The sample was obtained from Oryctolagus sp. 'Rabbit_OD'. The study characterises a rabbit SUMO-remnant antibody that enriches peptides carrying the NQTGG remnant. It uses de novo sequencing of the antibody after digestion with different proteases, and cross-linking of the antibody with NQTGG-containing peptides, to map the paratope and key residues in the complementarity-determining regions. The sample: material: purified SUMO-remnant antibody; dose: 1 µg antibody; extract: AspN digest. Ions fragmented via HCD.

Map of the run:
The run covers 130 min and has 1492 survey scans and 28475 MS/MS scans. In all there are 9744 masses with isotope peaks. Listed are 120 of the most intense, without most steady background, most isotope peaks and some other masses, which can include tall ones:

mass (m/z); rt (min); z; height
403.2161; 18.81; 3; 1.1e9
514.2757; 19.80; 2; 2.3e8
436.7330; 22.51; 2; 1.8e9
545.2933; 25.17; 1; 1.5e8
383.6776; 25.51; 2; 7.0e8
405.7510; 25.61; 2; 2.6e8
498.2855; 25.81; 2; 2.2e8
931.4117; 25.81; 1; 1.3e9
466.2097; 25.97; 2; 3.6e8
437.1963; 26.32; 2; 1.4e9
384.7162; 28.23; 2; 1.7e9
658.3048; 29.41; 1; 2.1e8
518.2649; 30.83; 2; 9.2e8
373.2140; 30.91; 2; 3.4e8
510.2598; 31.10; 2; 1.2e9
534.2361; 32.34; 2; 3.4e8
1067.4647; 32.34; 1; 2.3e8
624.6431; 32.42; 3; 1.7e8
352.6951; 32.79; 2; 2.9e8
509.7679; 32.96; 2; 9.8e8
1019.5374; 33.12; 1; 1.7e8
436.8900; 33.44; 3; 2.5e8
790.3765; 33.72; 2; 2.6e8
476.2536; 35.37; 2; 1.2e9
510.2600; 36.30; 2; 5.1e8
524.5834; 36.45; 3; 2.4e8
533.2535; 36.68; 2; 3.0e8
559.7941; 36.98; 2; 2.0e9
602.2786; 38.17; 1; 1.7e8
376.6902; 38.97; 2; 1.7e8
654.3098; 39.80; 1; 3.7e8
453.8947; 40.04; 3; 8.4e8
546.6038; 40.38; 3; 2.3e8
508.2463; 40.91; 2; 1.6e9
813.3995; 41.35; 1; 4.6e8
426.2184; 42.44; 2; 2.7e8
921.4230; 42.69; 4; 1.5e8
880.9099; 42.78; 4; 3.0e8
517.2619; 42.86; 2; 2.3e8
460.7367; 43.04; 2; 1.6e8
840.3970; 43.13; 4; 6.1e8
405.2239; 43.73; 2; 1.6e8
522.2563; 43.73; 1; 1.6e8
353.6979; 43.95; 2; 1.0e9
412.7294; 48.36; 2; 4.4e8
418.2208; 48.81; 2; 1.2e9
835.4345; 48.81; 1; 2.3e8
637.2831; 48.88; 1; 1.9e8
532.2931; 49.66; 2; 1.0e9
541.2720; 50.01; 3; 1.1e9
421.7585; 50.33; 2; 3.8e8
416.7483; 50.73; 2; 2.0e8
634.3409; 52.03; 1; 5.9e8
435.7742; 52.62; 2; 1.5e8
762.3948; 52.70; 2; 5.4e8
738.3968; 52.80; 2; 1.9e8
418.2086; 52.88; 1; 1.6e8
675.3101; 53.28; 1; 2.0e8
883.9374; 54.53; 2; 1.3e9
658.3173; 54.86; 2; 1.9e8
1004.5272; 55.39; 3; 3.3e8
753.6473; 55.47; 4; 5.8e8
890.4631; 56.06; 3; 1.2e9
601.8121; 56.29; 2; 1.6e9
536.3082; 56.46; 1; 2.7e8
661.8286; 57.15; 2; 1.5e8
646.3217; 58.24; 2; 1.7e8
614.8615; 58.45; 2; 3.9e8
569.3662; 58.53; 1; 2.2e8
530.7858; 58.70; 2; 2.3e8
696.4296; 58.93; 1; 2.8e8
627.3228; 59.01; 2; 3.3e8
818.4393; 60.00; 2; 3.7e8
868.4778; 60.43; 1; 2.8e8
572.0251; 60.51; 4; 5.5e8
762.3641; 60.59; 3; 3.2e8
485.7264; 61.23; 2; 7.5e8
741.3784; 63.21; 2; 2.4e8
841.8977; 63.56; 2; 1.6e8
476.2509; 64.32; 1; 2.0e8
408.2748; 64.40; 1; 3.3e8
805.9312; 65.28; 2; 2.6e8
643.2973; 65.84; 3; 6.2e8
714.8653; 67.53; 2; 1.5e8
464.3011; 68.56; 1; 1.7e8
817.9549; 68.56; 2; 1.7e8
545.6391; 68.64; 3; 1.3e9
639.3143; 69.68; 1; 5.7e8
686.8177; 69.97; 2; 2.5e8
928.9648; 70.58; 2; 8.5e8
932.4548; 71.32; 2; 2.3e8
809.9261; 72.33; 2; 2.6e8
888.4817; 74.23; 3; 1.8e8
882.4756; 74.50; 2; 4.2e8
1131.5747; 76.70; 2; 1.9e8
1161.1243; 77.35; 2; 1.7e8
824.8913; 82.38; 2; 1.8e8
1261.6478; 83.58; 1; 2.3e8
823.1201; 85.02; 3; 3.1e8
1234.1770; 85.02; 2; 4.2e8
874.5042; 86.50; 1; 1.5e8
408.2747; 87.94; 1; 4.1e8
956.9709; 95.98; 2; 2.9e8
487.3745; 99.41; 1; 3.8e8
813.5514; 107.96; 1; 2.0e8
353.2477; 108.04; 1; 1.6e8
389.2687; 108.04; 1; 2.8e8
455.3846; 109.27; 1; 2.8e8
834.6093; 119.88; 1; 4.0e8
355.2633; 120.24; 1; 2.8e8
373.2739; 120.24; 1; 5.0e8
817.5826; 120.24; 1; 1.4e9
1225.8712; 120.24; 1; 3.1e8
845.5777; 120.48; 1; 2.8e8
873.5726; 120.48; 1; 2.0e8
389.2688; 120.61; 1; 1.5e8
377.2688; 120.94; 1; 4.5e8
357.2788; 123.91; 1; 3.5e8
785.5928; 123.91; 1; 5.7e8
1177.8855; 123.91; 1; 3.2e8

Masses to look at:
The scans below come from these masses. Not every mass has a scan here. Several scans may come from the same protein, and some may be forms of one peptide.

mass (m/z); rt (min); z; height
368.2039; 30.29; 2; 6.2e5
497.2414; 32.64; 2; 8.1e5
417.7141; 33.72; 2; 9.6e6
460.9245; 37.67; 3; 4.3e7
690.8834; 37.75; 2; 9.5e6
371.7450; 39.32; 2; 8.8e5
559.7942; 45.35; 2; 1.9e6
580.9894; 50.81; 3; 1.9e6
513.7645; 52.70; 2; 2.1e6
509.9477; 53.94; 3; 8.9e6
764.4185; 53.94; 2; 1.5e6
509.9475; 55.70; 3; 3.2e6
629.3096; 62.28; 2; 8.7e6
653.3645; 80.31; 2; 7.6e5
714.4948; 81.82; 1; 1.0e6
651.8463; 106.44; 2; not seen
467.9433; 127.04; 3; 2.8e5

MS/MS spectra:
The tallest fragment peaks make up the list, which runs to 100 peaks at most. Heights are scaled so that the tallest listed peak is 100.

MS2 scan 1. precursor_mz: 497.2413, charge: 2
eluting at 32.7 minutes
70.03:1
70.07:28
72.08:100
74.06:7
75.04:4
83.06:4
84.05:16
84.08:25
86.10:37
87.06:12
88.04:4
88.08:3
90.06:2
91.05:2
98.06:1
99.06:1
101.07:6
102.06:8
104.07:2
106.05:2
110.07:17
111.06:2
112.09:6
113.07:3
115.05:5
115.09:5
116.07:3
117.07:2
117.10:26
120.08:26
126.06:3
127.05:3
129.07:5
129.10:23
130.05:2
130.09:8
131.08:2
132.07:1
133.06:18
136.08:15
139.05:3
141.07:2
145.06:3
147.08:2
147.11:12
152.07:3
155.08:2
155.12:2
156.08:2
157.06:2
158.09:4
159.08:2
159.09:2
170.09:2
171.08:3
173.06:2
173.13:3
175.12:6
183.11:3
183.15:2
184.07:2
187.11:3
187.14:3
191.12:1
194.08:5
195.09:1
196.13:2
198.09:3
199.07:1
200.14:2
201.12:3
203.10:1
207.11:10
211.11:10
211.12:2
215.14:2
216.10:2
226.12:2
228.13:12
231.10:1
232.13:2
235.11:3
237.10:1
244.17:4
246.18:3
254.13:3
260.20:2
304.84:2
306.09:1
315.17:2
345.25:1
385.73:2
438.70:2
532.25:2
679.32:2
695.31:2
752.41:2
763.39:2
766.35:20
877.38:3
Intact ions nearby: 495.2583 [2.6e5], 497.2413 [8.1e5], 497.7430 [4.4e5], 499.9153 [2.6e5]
Identified fragments:
mz,ion
175.12,y1 +R
532.25,y4 +NDQ
695.31,y5 +Y
766.35,y6 +A
228.13,b3 +LGG
158.09,y1-17
200.14,a3
84.05,imm(Q-17)
86.10,imm(L/I)
87.06,imm(N)
88.04,imm(D)
101.07,imm(Q)
112.09,imm(R-17)
136.08,imm(Y)
Best match: LGGAYNDQR
Confidence: low
From: Uncharacterized protein (A0A5F9DDZ4, Oryctolagus cuniculus), if the peptide is right

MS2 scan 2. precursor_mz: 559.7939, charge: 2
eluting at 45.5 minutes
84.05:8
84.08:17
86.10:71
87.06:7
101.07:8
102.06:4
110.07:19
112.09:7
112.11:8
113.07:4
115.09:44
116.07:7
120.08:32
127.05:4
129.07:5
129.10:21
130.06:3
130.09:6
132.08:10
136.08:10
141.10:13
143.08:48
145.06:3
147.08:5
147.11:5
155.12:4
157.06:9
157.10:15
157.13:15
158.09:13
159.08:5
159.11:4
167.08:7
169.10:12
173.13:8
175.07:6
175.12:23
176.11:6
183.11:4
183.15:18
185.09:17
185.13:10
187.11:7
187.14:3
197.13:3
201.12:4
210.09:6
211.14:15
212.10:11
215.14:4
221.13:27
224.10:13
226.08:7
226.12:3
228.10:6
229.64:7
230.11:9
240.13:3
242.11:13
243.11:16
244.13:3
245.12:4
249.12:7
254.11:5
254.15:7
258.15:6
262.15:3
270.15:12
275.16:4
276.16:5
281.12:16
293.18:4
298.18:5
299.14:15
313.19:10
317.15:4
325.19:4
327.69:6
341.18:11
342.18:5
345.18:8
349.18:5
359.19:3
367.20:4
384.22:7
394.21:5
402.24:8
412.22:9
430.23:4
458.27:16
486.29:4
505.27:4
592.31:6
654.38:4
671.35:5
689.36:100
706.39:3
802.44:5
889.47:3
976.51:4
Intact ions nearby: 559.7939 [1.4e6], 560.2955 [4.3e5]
Identified fragments: nothing assigned
Best match: no peptide assigned

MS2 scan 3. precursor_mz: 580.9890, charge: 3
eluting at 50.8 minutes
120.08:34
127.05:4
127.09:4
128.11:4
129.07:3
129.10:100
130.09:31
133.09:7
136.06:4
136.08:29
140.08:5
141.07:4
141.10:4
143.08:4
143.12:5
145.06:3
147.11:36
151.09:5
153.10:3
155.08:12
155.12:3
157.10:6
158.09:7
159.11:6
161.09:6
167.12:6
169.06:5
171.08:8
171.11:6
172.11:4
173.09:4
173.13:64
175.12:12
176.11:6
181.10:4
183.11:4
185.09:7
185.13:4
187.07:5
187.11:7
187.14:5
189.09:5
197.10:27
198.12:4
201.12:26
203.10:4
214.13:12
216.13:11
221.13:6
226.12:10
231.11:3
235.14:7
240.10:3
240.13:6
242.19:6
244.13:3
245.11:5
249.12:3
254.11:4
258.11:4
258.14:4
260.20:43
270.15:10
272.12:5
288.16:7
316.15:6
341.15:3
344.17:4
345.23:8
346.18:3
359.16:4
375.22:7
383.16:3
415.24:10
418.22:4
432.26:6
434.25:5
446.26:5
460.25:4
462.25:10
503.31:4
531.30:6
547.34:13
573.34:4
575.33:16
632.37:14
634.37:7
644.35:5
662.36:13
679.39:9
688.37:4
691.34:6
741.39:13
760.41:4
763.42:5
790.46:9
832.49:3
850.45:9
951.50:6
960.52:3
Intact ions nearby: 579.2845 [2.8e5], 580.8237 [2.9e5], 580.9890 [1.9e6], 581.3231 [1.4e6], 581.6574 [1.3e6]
Identified fragments:
mz,ion
147.11,y1 +K
260.20,y2 +L
375.22,y3 +D
763.42,y7
850.45,y8 +S
951.50,y9 +T
214.13,b2 +GR
462.25,b4 +FT
575.33,b5 +I
662.36,b6 +S
790.46,b7 +K
446.26,b8^2+ +T
741.39,b14^2+
129.10,y1-18
130.09,y1-17
242.19,y2-18
197.10,b2-17
344.17,b3-17
644.35,b6-18
960.52,b9-18
434.25,a4
547.34,a5
634.37,a6
316.15,int TVD
120.08,imm(F)
Best match: GRFTISKTSSTTVDLK
Confidence: very high
From: IgG heavy chain VDJ region (A0A1Y1B9R9, Oryctolagus cuniculus)

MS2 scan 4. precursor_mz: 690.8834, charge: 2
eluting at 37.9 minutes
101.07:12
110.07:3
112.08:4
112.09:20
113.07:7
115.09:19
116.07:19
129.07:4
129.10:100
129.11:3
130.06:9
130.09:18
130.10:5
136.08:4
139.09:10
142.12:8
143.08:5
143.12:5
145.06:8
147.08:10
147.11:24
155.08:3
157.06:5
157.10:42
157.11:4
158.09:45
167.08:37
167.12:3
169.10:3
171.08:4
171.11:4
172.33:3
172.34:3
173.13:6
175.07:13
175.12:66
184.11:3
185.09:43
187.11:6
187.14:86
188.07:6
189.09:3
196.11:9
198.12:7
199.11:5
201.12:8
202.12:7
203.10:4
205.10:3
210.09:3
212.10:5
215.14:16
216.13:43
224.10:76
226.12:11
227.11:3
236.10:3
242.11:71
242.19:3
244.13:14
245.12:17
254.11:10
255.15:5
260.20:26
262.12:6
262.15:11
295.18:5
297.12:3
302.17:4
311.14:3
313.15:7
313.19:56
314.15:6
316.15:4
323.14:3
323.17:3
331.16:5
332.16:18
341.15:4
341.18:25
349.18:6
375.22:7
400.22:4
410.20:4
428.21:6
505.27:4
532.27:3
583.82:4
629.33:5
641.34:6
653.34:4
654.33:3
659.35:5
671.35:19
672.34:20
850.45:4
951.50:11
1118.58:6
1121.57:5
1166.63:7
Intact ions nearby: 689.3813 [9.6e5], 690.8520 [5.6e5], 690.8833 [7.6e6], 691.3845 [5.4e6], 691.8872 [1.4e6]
Against scan 3, this peptide measures about 360.19 Da lighter. Recurring here: scan 3's y1, y2, y3, y8 and y9. Moved by the same mass: scan 3's b5 to 215.14 (b2 here), b6 to 302.17 (b3 here).
Identified fragments:
mz,ion
147.11,y1 +K
260.20,y2 +L
375.22,y3 +D
850.45,y8
951.50,y9 +T
1166.63,y11 +SK
583.82,y11^2+
215.14,b2 +TI
302.17,b3 +S
1121.57,b11
129.10,y1-18
130.09,y1-17
242.19,y2-18
187.14,a2
Best match: TISKTSSTTVDLK
Confidence: moderate
From: IgG heavy chain VDJ region (A0A1Y1B9R9, Oryctolagus cuniculus), if the peptide is right

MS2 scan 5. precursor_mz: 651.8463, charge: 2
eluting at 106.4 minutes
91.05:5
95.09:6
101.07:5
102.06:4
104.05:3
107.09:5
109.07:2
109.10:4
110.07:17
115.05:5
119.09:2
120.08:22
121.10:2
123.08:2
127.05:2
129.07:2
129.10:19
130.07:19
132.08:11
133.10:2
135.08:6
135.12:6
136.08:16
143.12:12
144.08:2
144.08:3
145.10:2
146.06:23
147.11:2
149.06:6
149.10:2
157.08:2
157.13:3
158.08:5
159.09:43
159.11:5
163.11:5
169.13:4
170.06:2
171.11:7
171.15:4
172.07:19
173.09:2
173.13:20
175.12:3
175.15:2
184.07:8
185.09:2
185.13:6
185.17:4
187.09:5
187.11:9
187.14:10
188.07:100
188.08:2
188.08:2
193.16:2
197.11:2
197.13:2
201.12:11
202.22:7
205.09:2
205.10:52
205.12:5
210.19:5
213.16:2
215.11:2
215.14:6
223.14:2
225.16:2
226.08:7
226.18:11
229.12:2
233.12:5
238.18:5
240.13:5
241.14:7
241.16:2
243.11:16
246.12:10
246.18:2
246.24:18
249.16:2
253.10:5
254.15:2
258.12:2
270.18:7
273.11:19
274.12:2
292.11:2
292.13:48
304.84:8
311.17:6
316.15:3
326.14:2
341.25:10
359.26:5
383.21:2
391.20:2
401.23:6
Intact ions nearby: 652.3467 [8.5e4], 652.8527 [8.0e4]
Identified fragments: nothing assigned
Best match: unknown

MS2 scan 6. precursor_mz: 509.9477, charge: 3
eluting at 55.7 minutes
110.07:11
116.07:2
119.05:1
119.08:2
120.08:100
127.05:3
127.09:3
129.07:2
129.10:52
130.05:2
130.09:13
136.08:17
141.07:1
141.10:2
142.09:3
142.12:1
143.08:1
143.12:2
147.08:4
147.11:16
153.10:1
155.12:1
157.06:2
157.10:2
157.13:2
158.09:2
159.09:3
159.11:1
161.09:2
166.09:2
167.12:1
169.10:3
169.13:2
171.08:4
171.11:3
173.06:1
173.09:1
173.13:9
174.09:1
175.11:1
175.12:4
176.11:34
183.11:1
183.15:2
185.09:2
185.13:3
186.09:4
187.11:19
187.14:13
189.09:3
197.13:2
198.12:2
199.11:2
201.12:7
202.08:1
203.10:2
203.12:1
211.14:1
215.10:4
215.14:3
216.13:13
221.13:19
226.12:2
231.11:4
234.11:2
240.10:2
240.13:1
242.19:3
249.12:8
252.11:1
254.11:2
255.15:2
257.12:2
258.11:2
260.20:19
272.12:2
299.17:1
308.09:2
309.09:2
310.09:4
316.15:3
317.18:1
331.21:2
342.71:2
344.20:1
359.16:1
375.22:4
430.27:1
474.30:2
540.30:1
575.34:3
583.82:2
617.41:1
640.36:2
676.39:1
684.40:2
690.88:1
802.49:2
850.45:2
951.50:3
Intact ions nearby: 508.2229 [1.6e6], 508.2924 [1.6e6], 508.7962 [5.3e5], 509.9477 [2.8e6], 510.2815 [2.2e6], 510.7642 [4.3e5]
Compared with scan 3, the neutral mass is about 213.12 Da lighter. Shared peaks include scan 3's y1, y2, y3, y8 and y9. Moved by the same mass: scan 3's b4 to 249.12 (b2 here).
Identified fragments:
mz,ion
147.11,y1 +K
260.20,y2 +L
375.22,y3 +D
474.30,y4 +V
575.34,y5 +T
676.39,y6 +T
850.45,y8 +SS
951.50,y9 +T
540.30,y10^2+ +K
583.82,y11^2+ +S
640.36,y12^2+ +I
690.88,y13^2+ +T
249.12,b2 +FT
129.10,y1-18
130.09,y1-17
242.19,y2-18
231.11,b2-18
344.20,b3-18
221.13,a2
299.17,int SKT-18
316.15,int TVD
317.18,int SKT
430.27,int TISK
120.08,imm(F)
Best match: FTISKTSSTTVDLK
Confidence: very high
From: IgG heavy chain VDJ region (A0A1Y1B9R9, Oryctolagus cuniculus)

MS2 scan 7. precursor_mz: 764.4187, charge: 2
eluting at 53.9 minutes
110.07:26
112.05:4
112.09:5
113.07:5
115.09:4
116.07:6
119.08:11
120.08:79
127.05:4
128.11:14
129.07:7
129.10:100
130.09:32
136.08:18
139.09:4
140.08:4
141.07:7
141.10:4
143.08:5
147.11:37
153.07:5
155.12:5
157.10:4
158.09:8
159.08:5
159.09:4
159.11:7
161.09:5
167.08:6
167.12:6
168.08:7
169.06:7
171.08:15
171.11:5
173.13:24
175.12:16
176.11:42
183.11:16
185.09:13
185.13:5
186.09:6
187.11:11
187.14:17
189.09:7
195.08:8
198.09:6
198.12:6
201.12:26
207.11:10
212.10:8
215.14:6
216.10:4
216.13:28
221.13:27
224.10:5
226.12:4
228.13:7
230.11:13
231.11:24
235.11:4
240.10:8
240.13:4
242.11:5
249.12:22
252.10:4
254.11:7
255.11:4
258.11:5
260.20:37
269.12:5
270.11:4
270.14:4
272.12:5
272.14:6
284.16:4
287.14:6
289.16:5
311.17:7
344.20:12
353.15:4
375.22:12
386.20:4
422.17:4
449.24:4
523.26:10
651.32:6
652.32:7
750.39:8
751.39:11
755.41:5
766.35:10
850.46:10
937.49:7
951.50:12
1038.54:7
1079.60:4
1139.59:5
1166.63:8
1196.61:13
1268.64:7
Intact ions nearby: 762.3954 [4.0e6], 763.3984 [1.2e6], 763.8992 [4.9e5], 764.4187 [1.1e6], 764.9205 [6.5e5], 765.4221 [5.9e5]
The same neutral mass as scan 6, in a different charge state, but 2 min earlier. Recurring here: that scan's b2, y1, y2, y3, y8 and y9.
Identified fragments:
mz,ion
147.11,y1 +K
260.20,y2 +L
375.22,y3 +D
850.46,y8
951.50,y9 +T
1079.60,y10 +K
1166.63,y11 +S
249.12,b2 +FT
449.24,b4 +IS
1268.64,b12
129.10,y1-18
130.09,y1-17
231.11,b2-18
344.20,b3-18
221.13,a2
755.41,p-18^2+
120.08,imm(F)
Best match: FTISKTSSTTVDLK
Confidence: very high
From: IgG heavy chain VDJ region (A0A1Y1B9R9, Oryctolagus cuniculus)

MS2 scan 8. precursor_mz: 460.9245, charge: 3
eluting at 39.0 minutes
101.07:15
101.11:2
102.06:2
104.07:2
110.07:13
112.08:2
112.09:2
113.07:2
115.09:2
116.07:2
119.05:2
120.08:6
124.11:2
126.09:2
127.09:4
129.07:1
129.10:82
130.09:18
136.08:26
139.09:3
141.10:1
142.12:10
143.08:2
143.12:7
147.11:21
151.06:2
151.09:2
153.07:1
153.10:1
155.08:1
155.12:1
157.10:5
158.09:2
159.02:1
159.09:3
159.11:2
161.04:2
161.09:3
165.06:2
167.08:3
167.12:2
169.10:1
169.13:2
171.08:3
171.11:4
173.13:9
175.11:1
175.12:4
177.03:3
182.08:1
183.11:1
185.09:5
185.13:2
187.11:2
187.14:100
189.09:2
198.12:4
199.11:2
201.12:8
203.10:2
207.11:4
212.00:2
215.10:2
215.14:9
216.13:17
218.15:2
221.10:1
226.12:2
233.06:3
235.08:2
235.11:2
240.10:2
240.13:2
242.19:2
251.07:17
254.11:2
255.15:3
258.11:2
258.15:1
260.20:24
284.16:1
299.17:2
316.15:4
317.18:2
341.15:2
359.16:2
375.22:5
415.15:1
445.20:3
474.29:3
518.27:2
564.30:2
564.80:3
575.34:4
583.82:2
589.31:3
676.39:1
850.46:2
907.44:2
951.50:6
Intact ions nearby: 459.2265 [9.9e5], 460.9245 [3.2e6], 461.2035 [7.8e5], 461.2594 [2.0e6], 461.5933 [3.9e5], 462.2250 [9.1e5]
Against scan 6, this peptide measures about 147.07 Da lighter. The peaks in common include scan 6's y2, y3, y4, y5, y6, y8, y9 and y11^2+.
Identified fragments:
mz,ion
147.11,y1 +K
260.20,y2 +L
375.22,y3 +D
474.29,y4 +V
575.34,y5 +T
676.39,y6 +T
850.46,y8 +SS
951.50,y9 +T
583.82,y11^2+ +SK
215.14,b2 +TI
129.10,y1-18
130.09,y1-17
242.19,y2-18
284.16,b3-18
187.14,a2
299.17,int SKT-18
316.15,int TVD
317.18,int SKT
101.11,imm(K)
Best match: TISKTSSTTVDLK
Confidence: very high
From: IgG heavy chain VDJ region (A0A1Y1B9R9, Oryctolagus cuniculus)

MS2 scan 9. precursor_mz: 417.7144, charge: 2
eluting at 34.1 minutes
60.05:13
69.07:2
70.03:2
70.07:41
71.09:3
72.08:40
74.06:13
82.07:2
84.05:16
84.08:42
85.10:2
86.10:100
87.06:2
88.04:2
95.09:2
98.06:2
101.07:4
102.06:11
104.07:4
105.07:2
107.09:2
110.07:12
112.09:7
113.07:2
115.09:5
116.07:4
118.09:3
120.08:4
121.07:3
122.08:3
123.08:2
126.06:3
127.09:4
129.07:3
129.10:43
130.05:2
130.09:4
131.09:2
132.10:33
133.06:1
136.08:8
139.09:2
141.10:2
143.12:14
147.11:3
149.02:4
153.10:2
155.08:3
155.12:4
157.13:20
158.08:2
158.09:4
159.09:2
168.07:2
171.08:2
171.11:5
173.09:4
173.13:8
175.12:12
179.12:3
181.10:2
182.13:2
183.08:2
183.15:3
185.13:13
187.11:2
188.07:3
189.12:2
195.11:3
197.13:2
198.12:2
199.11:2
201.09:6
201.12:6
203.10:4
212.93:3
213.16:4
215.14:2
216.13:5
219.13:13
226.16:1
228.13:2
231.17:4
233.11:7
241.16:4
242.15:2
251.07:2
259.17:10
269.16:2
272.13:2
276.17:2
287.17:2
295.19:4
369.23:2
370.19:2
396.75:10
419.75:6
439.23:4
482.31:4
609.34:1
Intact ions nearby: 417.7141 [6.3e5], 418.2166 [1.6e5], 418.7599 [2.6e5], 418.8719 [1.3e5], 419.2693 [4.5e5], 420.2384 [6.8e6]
Identified fragments: nothing assigned
Best match: not identified

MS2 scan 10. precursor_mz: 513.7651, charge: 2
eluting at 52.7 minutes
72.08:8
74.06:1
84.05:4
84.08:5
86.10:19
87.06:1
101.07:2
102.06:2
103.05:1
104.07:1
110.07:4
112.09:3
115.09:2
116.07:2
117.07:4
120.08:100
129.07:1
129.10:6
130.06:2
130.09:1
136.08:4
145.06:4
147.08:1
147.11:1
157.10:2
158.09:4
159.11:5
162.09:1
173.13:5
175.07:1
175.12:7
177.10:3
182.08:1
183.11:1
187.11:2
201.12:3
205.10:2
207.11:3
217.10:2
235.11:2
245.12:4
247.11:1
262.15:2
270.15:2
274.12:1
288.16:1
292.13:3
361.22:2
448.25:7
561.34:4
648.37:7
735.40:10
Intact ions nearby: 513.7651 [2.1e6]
Identified fragments:
mz,ion
175.12,y1 +R
262.15,y2 +S
361.22,y3 +V
448.25,y4 +S
561.34,y5 +I
648.37,y6 +S
735.40,y7 +S
145.06,b2 +SG
292.13,b3 +F
158.09,y1-17
245.12,y2-17
274.12,b3-18
117.07,a2
147.08,int SS-28
159.11,int SV-28
173.13,int SI-28
175.07,int SS
177.10,int GF-28
183.11,int SI-18
187.11,int SV
201.12,int SI
205.10,int GF
207.11,int FS-28
217.10,int FS-18
235.11,int FS
270.15,int SSI-18
288.16,int SSI
72.08,imm(V)
86.10,imm(L/I)
112.09,imm(R-17)
120.08,imm(F)
Best match: SGFSSISVSR
Confidence: very high
From: Keratin, type II cytoskeletal 6B (KRT6B, P04259, Homo sapiens) (or a close relative), a common contaminant

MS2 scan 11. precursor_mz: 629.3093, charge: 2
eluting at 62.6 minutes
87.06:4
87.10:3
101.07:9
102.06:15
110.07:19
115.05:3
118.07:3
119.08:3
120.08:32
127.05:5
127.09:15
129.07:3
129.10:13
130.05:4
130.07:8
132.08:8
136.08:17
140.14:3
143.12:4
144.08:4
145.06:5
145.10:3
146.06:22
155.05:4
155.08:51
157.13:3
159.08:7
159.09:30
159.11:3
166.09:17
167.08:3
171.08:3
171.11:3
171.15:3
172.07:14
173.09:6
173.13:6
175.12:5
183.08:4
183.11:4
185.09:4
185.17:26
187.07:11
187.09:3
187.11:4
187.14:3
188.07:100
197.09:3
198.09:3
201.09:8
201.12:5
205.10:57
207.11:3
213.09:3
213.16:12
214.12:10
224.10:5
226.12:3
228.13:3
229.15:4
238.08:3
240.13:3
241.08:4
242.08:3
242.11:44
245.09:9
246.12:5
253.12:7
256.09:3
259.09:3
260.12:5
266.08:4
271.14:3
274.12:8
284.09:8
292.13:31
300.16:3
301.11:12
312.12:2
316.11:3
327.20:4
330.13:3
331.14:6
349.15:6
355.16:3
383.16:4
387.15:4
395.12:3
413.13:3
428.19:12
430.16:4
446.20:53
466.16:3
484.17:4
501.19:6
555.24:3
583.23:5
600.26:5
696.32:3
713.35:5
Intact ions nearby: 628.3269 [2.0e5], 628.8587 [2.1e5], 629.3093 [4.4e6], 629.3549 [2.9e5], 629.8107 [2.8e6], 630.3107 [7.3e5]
Identified fragments:
mz,ion
205.10,y1 +W
292.13,y2 +S
349.15,y3 +G
446.20,y4 +P
213.16,b2 +IV
327.20,b3 +N
713.35,b7
187.09,y1-18
274.12,y2-18
331.14,y3-18
428.19,y4-18
696.32,b7-17
185.17,a2
224.10,int PGS-18
242.11,int PGS
271.14,int VNG
300.16,int EAV
301.11,int NGE
312.12,int EEA-18
316.11,int GEE
330.13,int EEA
387.15,int GEEA
430.16,int NGEE
87.06,imm(N)
102.06,imm(E)
159.09,imm(W)
Best match: IVNGEEAVPGSW
Confidence: very high
From: Chymotrypsinogen A (P00766, Bos taurus), a common contaminant

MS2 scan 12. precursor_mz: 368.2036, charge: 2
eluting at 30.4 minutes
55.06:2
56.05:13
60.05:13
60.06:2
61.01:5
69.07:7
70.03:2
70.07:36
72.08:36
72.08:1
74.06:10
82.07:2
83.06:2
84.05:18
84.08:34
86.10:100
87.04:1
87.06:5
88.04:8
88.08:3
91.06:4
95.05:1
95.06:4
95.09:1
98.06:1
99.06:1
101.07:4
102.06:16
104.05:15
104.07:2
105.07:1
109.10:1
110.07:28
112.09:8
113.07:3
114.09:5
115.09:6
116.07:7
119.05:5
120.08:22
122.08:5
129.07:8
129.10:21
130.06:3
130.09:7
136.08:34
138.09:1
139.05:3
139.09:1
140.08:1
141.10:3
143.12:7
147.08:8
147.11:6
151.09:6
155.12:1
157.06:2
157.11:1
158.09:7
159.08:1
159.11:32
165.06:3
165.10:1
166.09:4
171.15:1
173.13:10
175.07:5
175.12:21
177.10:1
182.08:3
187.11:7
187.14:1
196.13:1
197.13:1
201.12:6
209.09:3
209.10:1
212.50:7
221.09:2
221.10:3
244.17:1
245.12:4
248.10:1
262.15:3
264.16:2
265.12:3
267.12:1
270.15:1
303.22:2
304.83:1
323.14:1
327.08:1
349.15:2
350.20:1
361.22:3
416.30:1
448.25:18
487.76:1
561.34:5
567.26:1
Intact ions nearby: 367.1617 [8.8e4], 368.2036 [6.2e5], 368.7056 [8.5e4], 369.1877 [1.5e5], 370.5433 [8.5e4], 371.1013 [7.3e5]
Relative to scan 10, the neutral mass is about 291.12 Da lighter. Shared peaks include scan 10's y1, y2, y3, y4 and y5.
Identified fragments:
mz,ion
175.12,y1 +R
262.15,y2 +S
361.22,y3 +V
448.25,y4 +S
561.34,y5 +I
175.07,b2 +SS
157.11,y1-18
158.09,y1-17
245.12,y2-17
157.06,b2-18
270.15,b3-18
60.05,a1
147.08,a2
72.08,imm(V)
86.10,imm(L/I)
112.09,imm(R-17)
Best match: SSISVSR
Confidence: moderate
From: Keratin, type II cytoskeletal 6B (KRT6B, P04259, Homo sapiens) (or a close relative), a common contaminant, if the peptide is right

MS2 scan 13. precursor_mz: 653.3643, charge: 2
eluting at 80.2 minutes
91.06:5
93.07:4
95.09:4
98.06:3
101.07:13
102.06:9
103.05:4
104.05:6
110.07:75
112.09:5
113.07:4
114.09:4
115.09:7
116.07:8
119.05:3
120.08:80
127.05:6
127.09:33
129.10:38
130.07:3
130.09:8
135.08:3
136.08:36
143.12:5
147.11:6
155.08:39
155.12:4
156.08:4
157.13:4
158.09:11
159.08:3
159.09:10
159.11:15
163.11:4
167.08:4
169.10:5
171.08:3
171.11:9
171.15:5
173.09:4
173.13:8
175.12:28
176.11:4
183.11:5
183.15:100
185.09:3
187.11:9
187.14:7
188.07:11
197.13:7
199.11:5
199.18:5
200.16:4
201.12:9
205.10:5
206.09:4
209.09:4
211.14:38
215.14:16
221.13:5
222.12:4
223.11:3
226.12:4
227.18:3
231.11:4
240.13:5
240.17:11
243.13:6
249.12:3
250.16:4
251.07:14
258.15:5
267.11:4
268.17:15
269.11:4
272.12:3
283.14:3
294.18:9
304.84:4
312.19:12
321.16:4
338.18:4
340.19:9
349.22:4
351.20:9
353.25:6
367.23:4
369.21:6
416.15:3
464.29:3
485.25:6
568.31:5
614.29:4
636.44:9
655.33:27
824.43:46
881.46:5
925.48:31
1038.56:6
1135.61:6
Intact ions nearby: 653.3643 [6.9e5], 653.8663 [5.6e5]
Identified fragments:
mz,ion
175.12,y1 +R
338.18,y2 +Y
485.25,y3 +F
614.29,y4 +E
824.43,y6 +PL
925.48,y7 +T
1038.56,y8 +I
1135.61,y9 +P
568.31,y9^2+
171.11,b2 +IG
268.17,b3 +P
158.09,y1-17
321.16,y2-17
250.16,b3-18
464.29,b5-18
143.12,a2
240.17,a3
294.18,int PIT-18
312.19,int PIT
340.19,int PLE
369.21,int GPIT
102.06,imm(E)
112.09,imm(R-17)
120.08,imm(F)
136.08,imm(Y)
Best match: IGPITPLEFYR
Confidence: very high
From: Bleomycin hydrolase (BLMH, A0A5F9CNZ2, Oryctolagus cuniculus)

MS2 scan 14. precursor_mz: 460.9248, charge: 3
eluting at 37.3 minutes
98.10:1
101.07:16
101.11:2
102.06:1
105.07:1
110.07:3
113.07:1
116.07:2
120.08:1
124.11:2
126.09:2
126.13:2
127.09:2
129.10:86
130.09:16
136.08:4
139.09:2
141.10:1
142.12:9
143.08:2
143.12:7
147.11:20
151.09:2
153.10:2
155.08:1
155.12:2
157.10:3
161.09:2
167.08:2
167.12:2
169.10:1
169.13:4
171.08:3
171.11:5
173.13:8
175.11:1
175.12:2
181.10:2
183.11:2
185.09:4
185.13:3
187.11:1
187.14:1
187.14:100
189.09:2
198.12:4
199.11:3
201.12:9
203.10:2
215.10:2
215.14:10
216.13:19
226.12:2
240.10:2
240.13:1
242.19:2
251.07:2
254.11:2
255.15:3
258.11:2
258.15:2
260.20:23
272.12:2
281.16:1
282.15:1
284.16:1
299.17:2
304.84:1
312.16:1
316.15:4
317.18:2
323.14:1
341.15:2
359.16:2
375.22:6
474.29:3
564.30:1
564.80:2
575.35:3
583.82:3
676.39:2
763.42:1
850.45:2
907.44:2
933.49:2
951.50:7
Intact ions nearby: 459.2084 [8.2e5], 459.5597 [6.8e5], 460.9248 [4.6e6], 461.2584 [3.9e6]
Same precursor as scan 8, but 2 min earlier. The peaks in common include that scan's y1, y2, y3, y4, y6, y8, y9 and y11^2+.
Identified fragments:
mz,ion
147.11,y1 +K
260.20,y2 +L
375.22,y3 +D
474.29,y4 +V
676.39,y6 +TT
763.42,y7 +S
850.45,y8 +S
951.50,y9 +T
583.82,y11^2+ +SK
215.14,b2 +TI
129.10,y1-18
130.09,y1-17
242.19,y2-18
933.49,y9-18
284.16,b3-18
187.14,a2
161.09,int TS-28
171.08,int TS-18
173.13,int IS-28
175.11,int TT-28
183.11,int IS-18
185.09,int TT-18
187.11,int VD-28
189.09,int TS
198.12,int SK-18
201.12,int IS
203.10,int TT
215.10,int VD
216.13,int SK
299.17,int SKT-18
316.15,int TVD
317.18,int SKT
101.11,imm(K)
Best match: TISKTSSTTVDLK
Confidence: very high
From: IgG heavy chain VDJ region (A0A1Y1B9R9, Oryctolagus cuniculus)

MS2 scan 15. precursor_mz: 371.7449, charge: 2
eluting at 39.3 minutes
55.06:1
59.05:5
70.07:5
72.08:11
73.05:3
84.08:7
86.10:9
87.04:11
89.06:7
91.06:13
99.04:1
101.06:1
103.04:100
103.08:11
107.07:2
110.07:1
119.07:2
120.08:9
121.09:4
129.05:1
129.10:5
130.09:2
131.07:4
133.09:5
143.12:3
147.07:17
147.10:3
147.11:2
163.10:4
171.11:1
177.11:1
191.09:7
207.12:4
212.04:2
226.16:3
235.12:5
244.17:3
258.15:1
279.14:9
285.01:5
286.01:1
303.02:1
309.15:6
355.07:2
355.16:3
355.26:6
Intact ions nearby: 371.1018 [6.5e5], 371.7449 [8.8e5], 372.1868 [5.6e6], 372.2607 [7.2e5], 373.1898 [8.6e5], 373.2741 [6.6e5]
Identified fragments:
mz,ion
147.11,y1 +K
171.11,b2 +VA
129.10,y1-18
130.09,y1-17
258.15,y2-17
143.12,a2
72.08,imm(V)
84.08,imm(K-17)
86.10,imm(L/I)
Best match: VAALIQK
Confidence: moderate
From: Bleomycin hydrolase (BLMH, A0A5F9CNZ2, Oryctolagus cuniculus), if the peptide is right

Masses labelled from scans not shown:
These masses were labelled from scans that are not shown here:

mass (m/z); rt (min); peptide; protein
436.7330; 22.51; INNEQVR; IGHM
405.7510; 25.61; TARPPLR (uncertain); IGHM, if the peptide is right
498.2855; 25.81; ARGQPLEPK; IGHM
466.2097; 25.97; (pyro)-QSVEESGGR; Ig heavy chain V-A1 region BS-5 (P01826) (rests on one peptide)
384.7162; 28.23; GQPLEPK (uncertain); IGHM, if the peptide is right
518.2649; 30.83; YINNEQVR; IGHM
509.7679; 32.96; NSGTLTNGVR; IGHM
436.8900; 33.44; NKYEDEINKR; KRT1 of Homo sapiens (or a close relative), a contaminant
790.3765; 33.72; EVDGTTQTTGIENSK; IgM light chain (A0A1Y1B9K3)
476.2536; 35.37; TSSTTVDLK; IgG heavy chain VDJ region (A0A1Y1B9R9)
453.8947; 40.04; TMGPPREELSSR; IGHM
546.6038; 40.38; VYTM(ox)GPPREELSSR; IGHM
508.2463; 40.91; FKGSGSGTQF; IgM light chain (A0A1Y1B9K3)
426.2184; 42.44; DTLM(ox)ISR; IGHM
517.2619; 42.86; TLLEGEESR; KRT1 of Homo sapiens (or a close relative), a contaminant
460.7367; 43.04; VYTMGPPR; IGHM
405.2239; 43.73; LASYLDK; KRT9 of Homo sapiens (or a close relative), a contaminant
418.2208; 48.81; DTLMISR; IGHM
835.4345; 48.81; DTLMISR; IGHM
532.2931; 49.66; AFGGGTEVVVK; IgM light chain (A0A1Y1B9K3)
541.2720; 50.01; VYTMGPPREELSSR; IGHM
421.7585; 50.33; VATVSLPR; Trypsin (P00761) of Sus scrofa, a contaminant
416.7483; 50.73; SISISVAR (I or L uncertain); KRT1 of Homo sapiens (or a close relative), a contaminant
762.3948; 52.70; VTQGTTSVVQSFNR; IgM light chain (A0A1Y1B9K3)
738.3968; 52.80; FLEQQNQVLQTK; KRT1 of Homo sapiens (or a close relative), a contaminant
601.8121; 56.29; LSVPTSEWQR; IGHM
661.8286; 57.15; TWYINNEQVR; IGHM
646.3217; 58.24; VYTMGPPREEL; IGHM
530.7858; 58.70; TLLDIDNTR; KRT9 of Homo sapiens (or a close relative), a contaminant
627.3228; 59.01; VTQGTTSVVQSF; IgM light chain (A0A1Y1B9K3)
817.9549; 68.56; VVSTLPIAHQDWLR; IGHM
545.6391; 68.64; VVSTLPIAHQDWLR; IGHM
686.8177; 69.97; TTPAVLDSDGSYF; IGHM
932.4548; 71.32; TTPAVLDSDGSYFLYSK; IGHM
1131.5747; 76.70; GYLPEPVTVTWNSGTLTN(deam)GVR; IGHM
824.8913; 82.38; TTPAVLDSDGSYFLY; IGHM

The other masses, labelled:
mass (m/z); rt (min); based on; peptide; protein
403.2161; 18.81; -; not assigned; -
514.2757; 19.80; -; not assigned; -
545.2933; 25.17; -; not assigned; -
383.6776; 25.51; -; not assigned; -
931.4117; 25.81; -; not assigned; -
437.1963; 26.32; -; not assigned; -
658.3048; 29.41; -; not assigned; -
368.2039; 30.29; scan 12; SSISVSR (uncertain); KRT6B of Homo sapiens (or a close relative), a contaminant, if the peptide is right
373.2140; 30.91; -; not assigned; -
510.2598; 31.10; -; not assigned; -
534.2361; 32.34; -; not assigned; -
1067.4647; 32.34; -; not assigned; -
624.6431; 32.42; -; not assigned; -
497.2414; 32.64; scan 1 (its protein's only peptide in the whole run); LGGAYNDQR (only a guess); Uncharacterized protein (A0A5F9DDZ4), if the peptide is right (rests on one peptide)
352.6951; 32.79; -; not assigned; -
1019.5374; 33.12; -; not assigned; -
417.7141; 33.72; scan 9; not assigned; -
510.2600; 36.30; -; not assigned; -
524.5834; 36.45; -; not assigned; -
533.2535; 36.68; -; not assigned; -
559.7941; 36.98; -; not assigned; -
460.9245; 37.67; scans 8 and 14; TISKTSSTTVDLK; IgG heavy chain VDJ region (A0A1Y1B9R9)
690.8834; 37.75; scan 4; TISKTSSTTVDLK (uncertain); IgG heavy chain VDJ region (A0A1Y1B9R9), if the peptide is right
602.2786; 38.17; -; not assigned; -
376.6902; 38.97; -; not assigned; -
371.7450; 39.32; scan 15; VAALIQK (uncertain); BLMH, if the peptide is right
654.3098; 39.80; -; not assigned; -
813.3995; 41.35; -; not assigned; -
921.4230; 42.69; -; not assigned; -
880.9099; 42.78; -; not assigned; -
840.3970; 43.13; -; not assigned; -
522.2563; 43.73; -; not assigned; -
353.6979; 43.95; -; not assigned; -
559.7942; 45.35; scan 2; not assigned; -
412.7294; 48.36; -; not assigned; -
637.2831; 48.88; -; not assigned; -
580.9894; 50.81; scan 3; GRFTISKTSSTTVDLK; IgG heavy chain VDJ region (A0A1Y1B9R9)
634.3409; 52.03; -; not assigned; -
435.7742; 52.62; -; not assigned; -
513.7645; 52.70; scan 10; SGFSSISVSR; KRT6B of Homo sapiens (or a close relative), a contaminant
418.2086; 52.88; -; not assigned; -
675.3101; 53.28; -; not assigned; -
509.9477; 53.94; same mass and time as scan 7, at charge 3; FTISKTSSTTVDLK; IgG heavy chain VDJ region (A0A1Y1B9R9)
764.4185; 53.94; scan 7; FTISKTSSTTVDLK; IgG heavy chain VDJ region (A0A1Y1B9R9)
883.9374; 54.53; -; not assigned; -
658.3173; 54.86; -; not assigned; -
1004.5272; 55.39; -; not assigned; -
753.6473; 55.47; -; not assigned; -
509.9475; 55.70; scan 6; FTISKTSSTTVDLK; IgG heavy chain VDJ region (A0A1Y1B9R9)
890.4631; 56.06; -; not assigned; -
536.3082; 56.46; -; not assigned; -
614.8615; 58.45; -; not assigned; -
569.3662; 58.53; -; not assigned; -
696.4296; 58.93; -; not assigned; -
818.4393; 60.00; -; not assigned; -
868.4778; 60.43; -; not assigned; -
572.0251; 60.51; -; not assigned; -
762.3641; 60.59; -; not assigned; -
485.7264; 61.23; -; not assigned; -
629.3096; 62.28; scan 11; IVNGEEAVPGSW; Chymotrypsinogen A (P00766) of Bos taurus, a contaminant
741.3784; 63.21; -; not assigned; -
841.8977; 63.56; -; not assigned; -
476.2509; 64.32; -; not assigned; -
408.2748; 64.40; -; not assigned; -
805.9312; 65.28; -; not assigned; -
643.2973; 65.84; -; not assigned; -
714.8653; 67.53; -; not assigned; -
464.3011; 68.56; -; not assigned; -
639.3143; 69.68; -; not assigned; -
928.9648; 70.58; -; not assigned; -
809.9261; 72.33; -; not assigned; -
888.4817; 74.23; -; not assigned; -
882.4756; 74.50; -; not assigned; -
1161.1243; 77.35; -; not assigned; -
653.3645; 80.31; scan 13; IGPITPLEFYR; BLMH
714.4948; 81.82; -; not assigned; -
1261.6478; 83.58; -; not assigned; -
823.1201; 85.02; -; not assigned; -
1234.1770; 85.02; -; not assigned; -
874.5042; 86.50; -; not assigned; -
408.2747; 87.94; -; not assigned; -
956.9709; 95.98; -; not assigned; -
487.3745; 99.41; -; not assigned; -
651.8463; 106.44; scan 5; not assigned; -
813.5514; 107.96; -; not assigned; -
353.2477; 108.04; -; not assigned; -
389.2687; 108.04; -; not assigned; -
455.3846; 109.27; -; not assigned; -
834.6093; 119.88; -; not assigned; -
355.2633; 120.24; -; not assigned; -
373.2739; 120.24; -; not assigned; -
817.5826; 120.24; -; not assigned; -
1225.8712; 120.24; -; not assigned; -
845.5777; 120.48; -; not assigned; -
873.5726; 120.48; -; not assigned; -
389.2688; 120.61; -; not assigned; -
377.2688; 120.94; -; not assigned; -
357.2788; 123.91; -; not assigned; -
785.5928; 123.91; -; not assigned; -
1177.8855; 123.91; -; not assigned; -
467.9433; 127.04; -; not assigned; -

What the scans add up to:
- Scans 3, 6, 7, 8 and 14: 3 peptides of IgG heavy chain VDJ region (A0A1Y1B9R9, Oryctolagus cuniculus). These scans cover residues 64-79 of its 219 residues. Scan 4 may belong here too.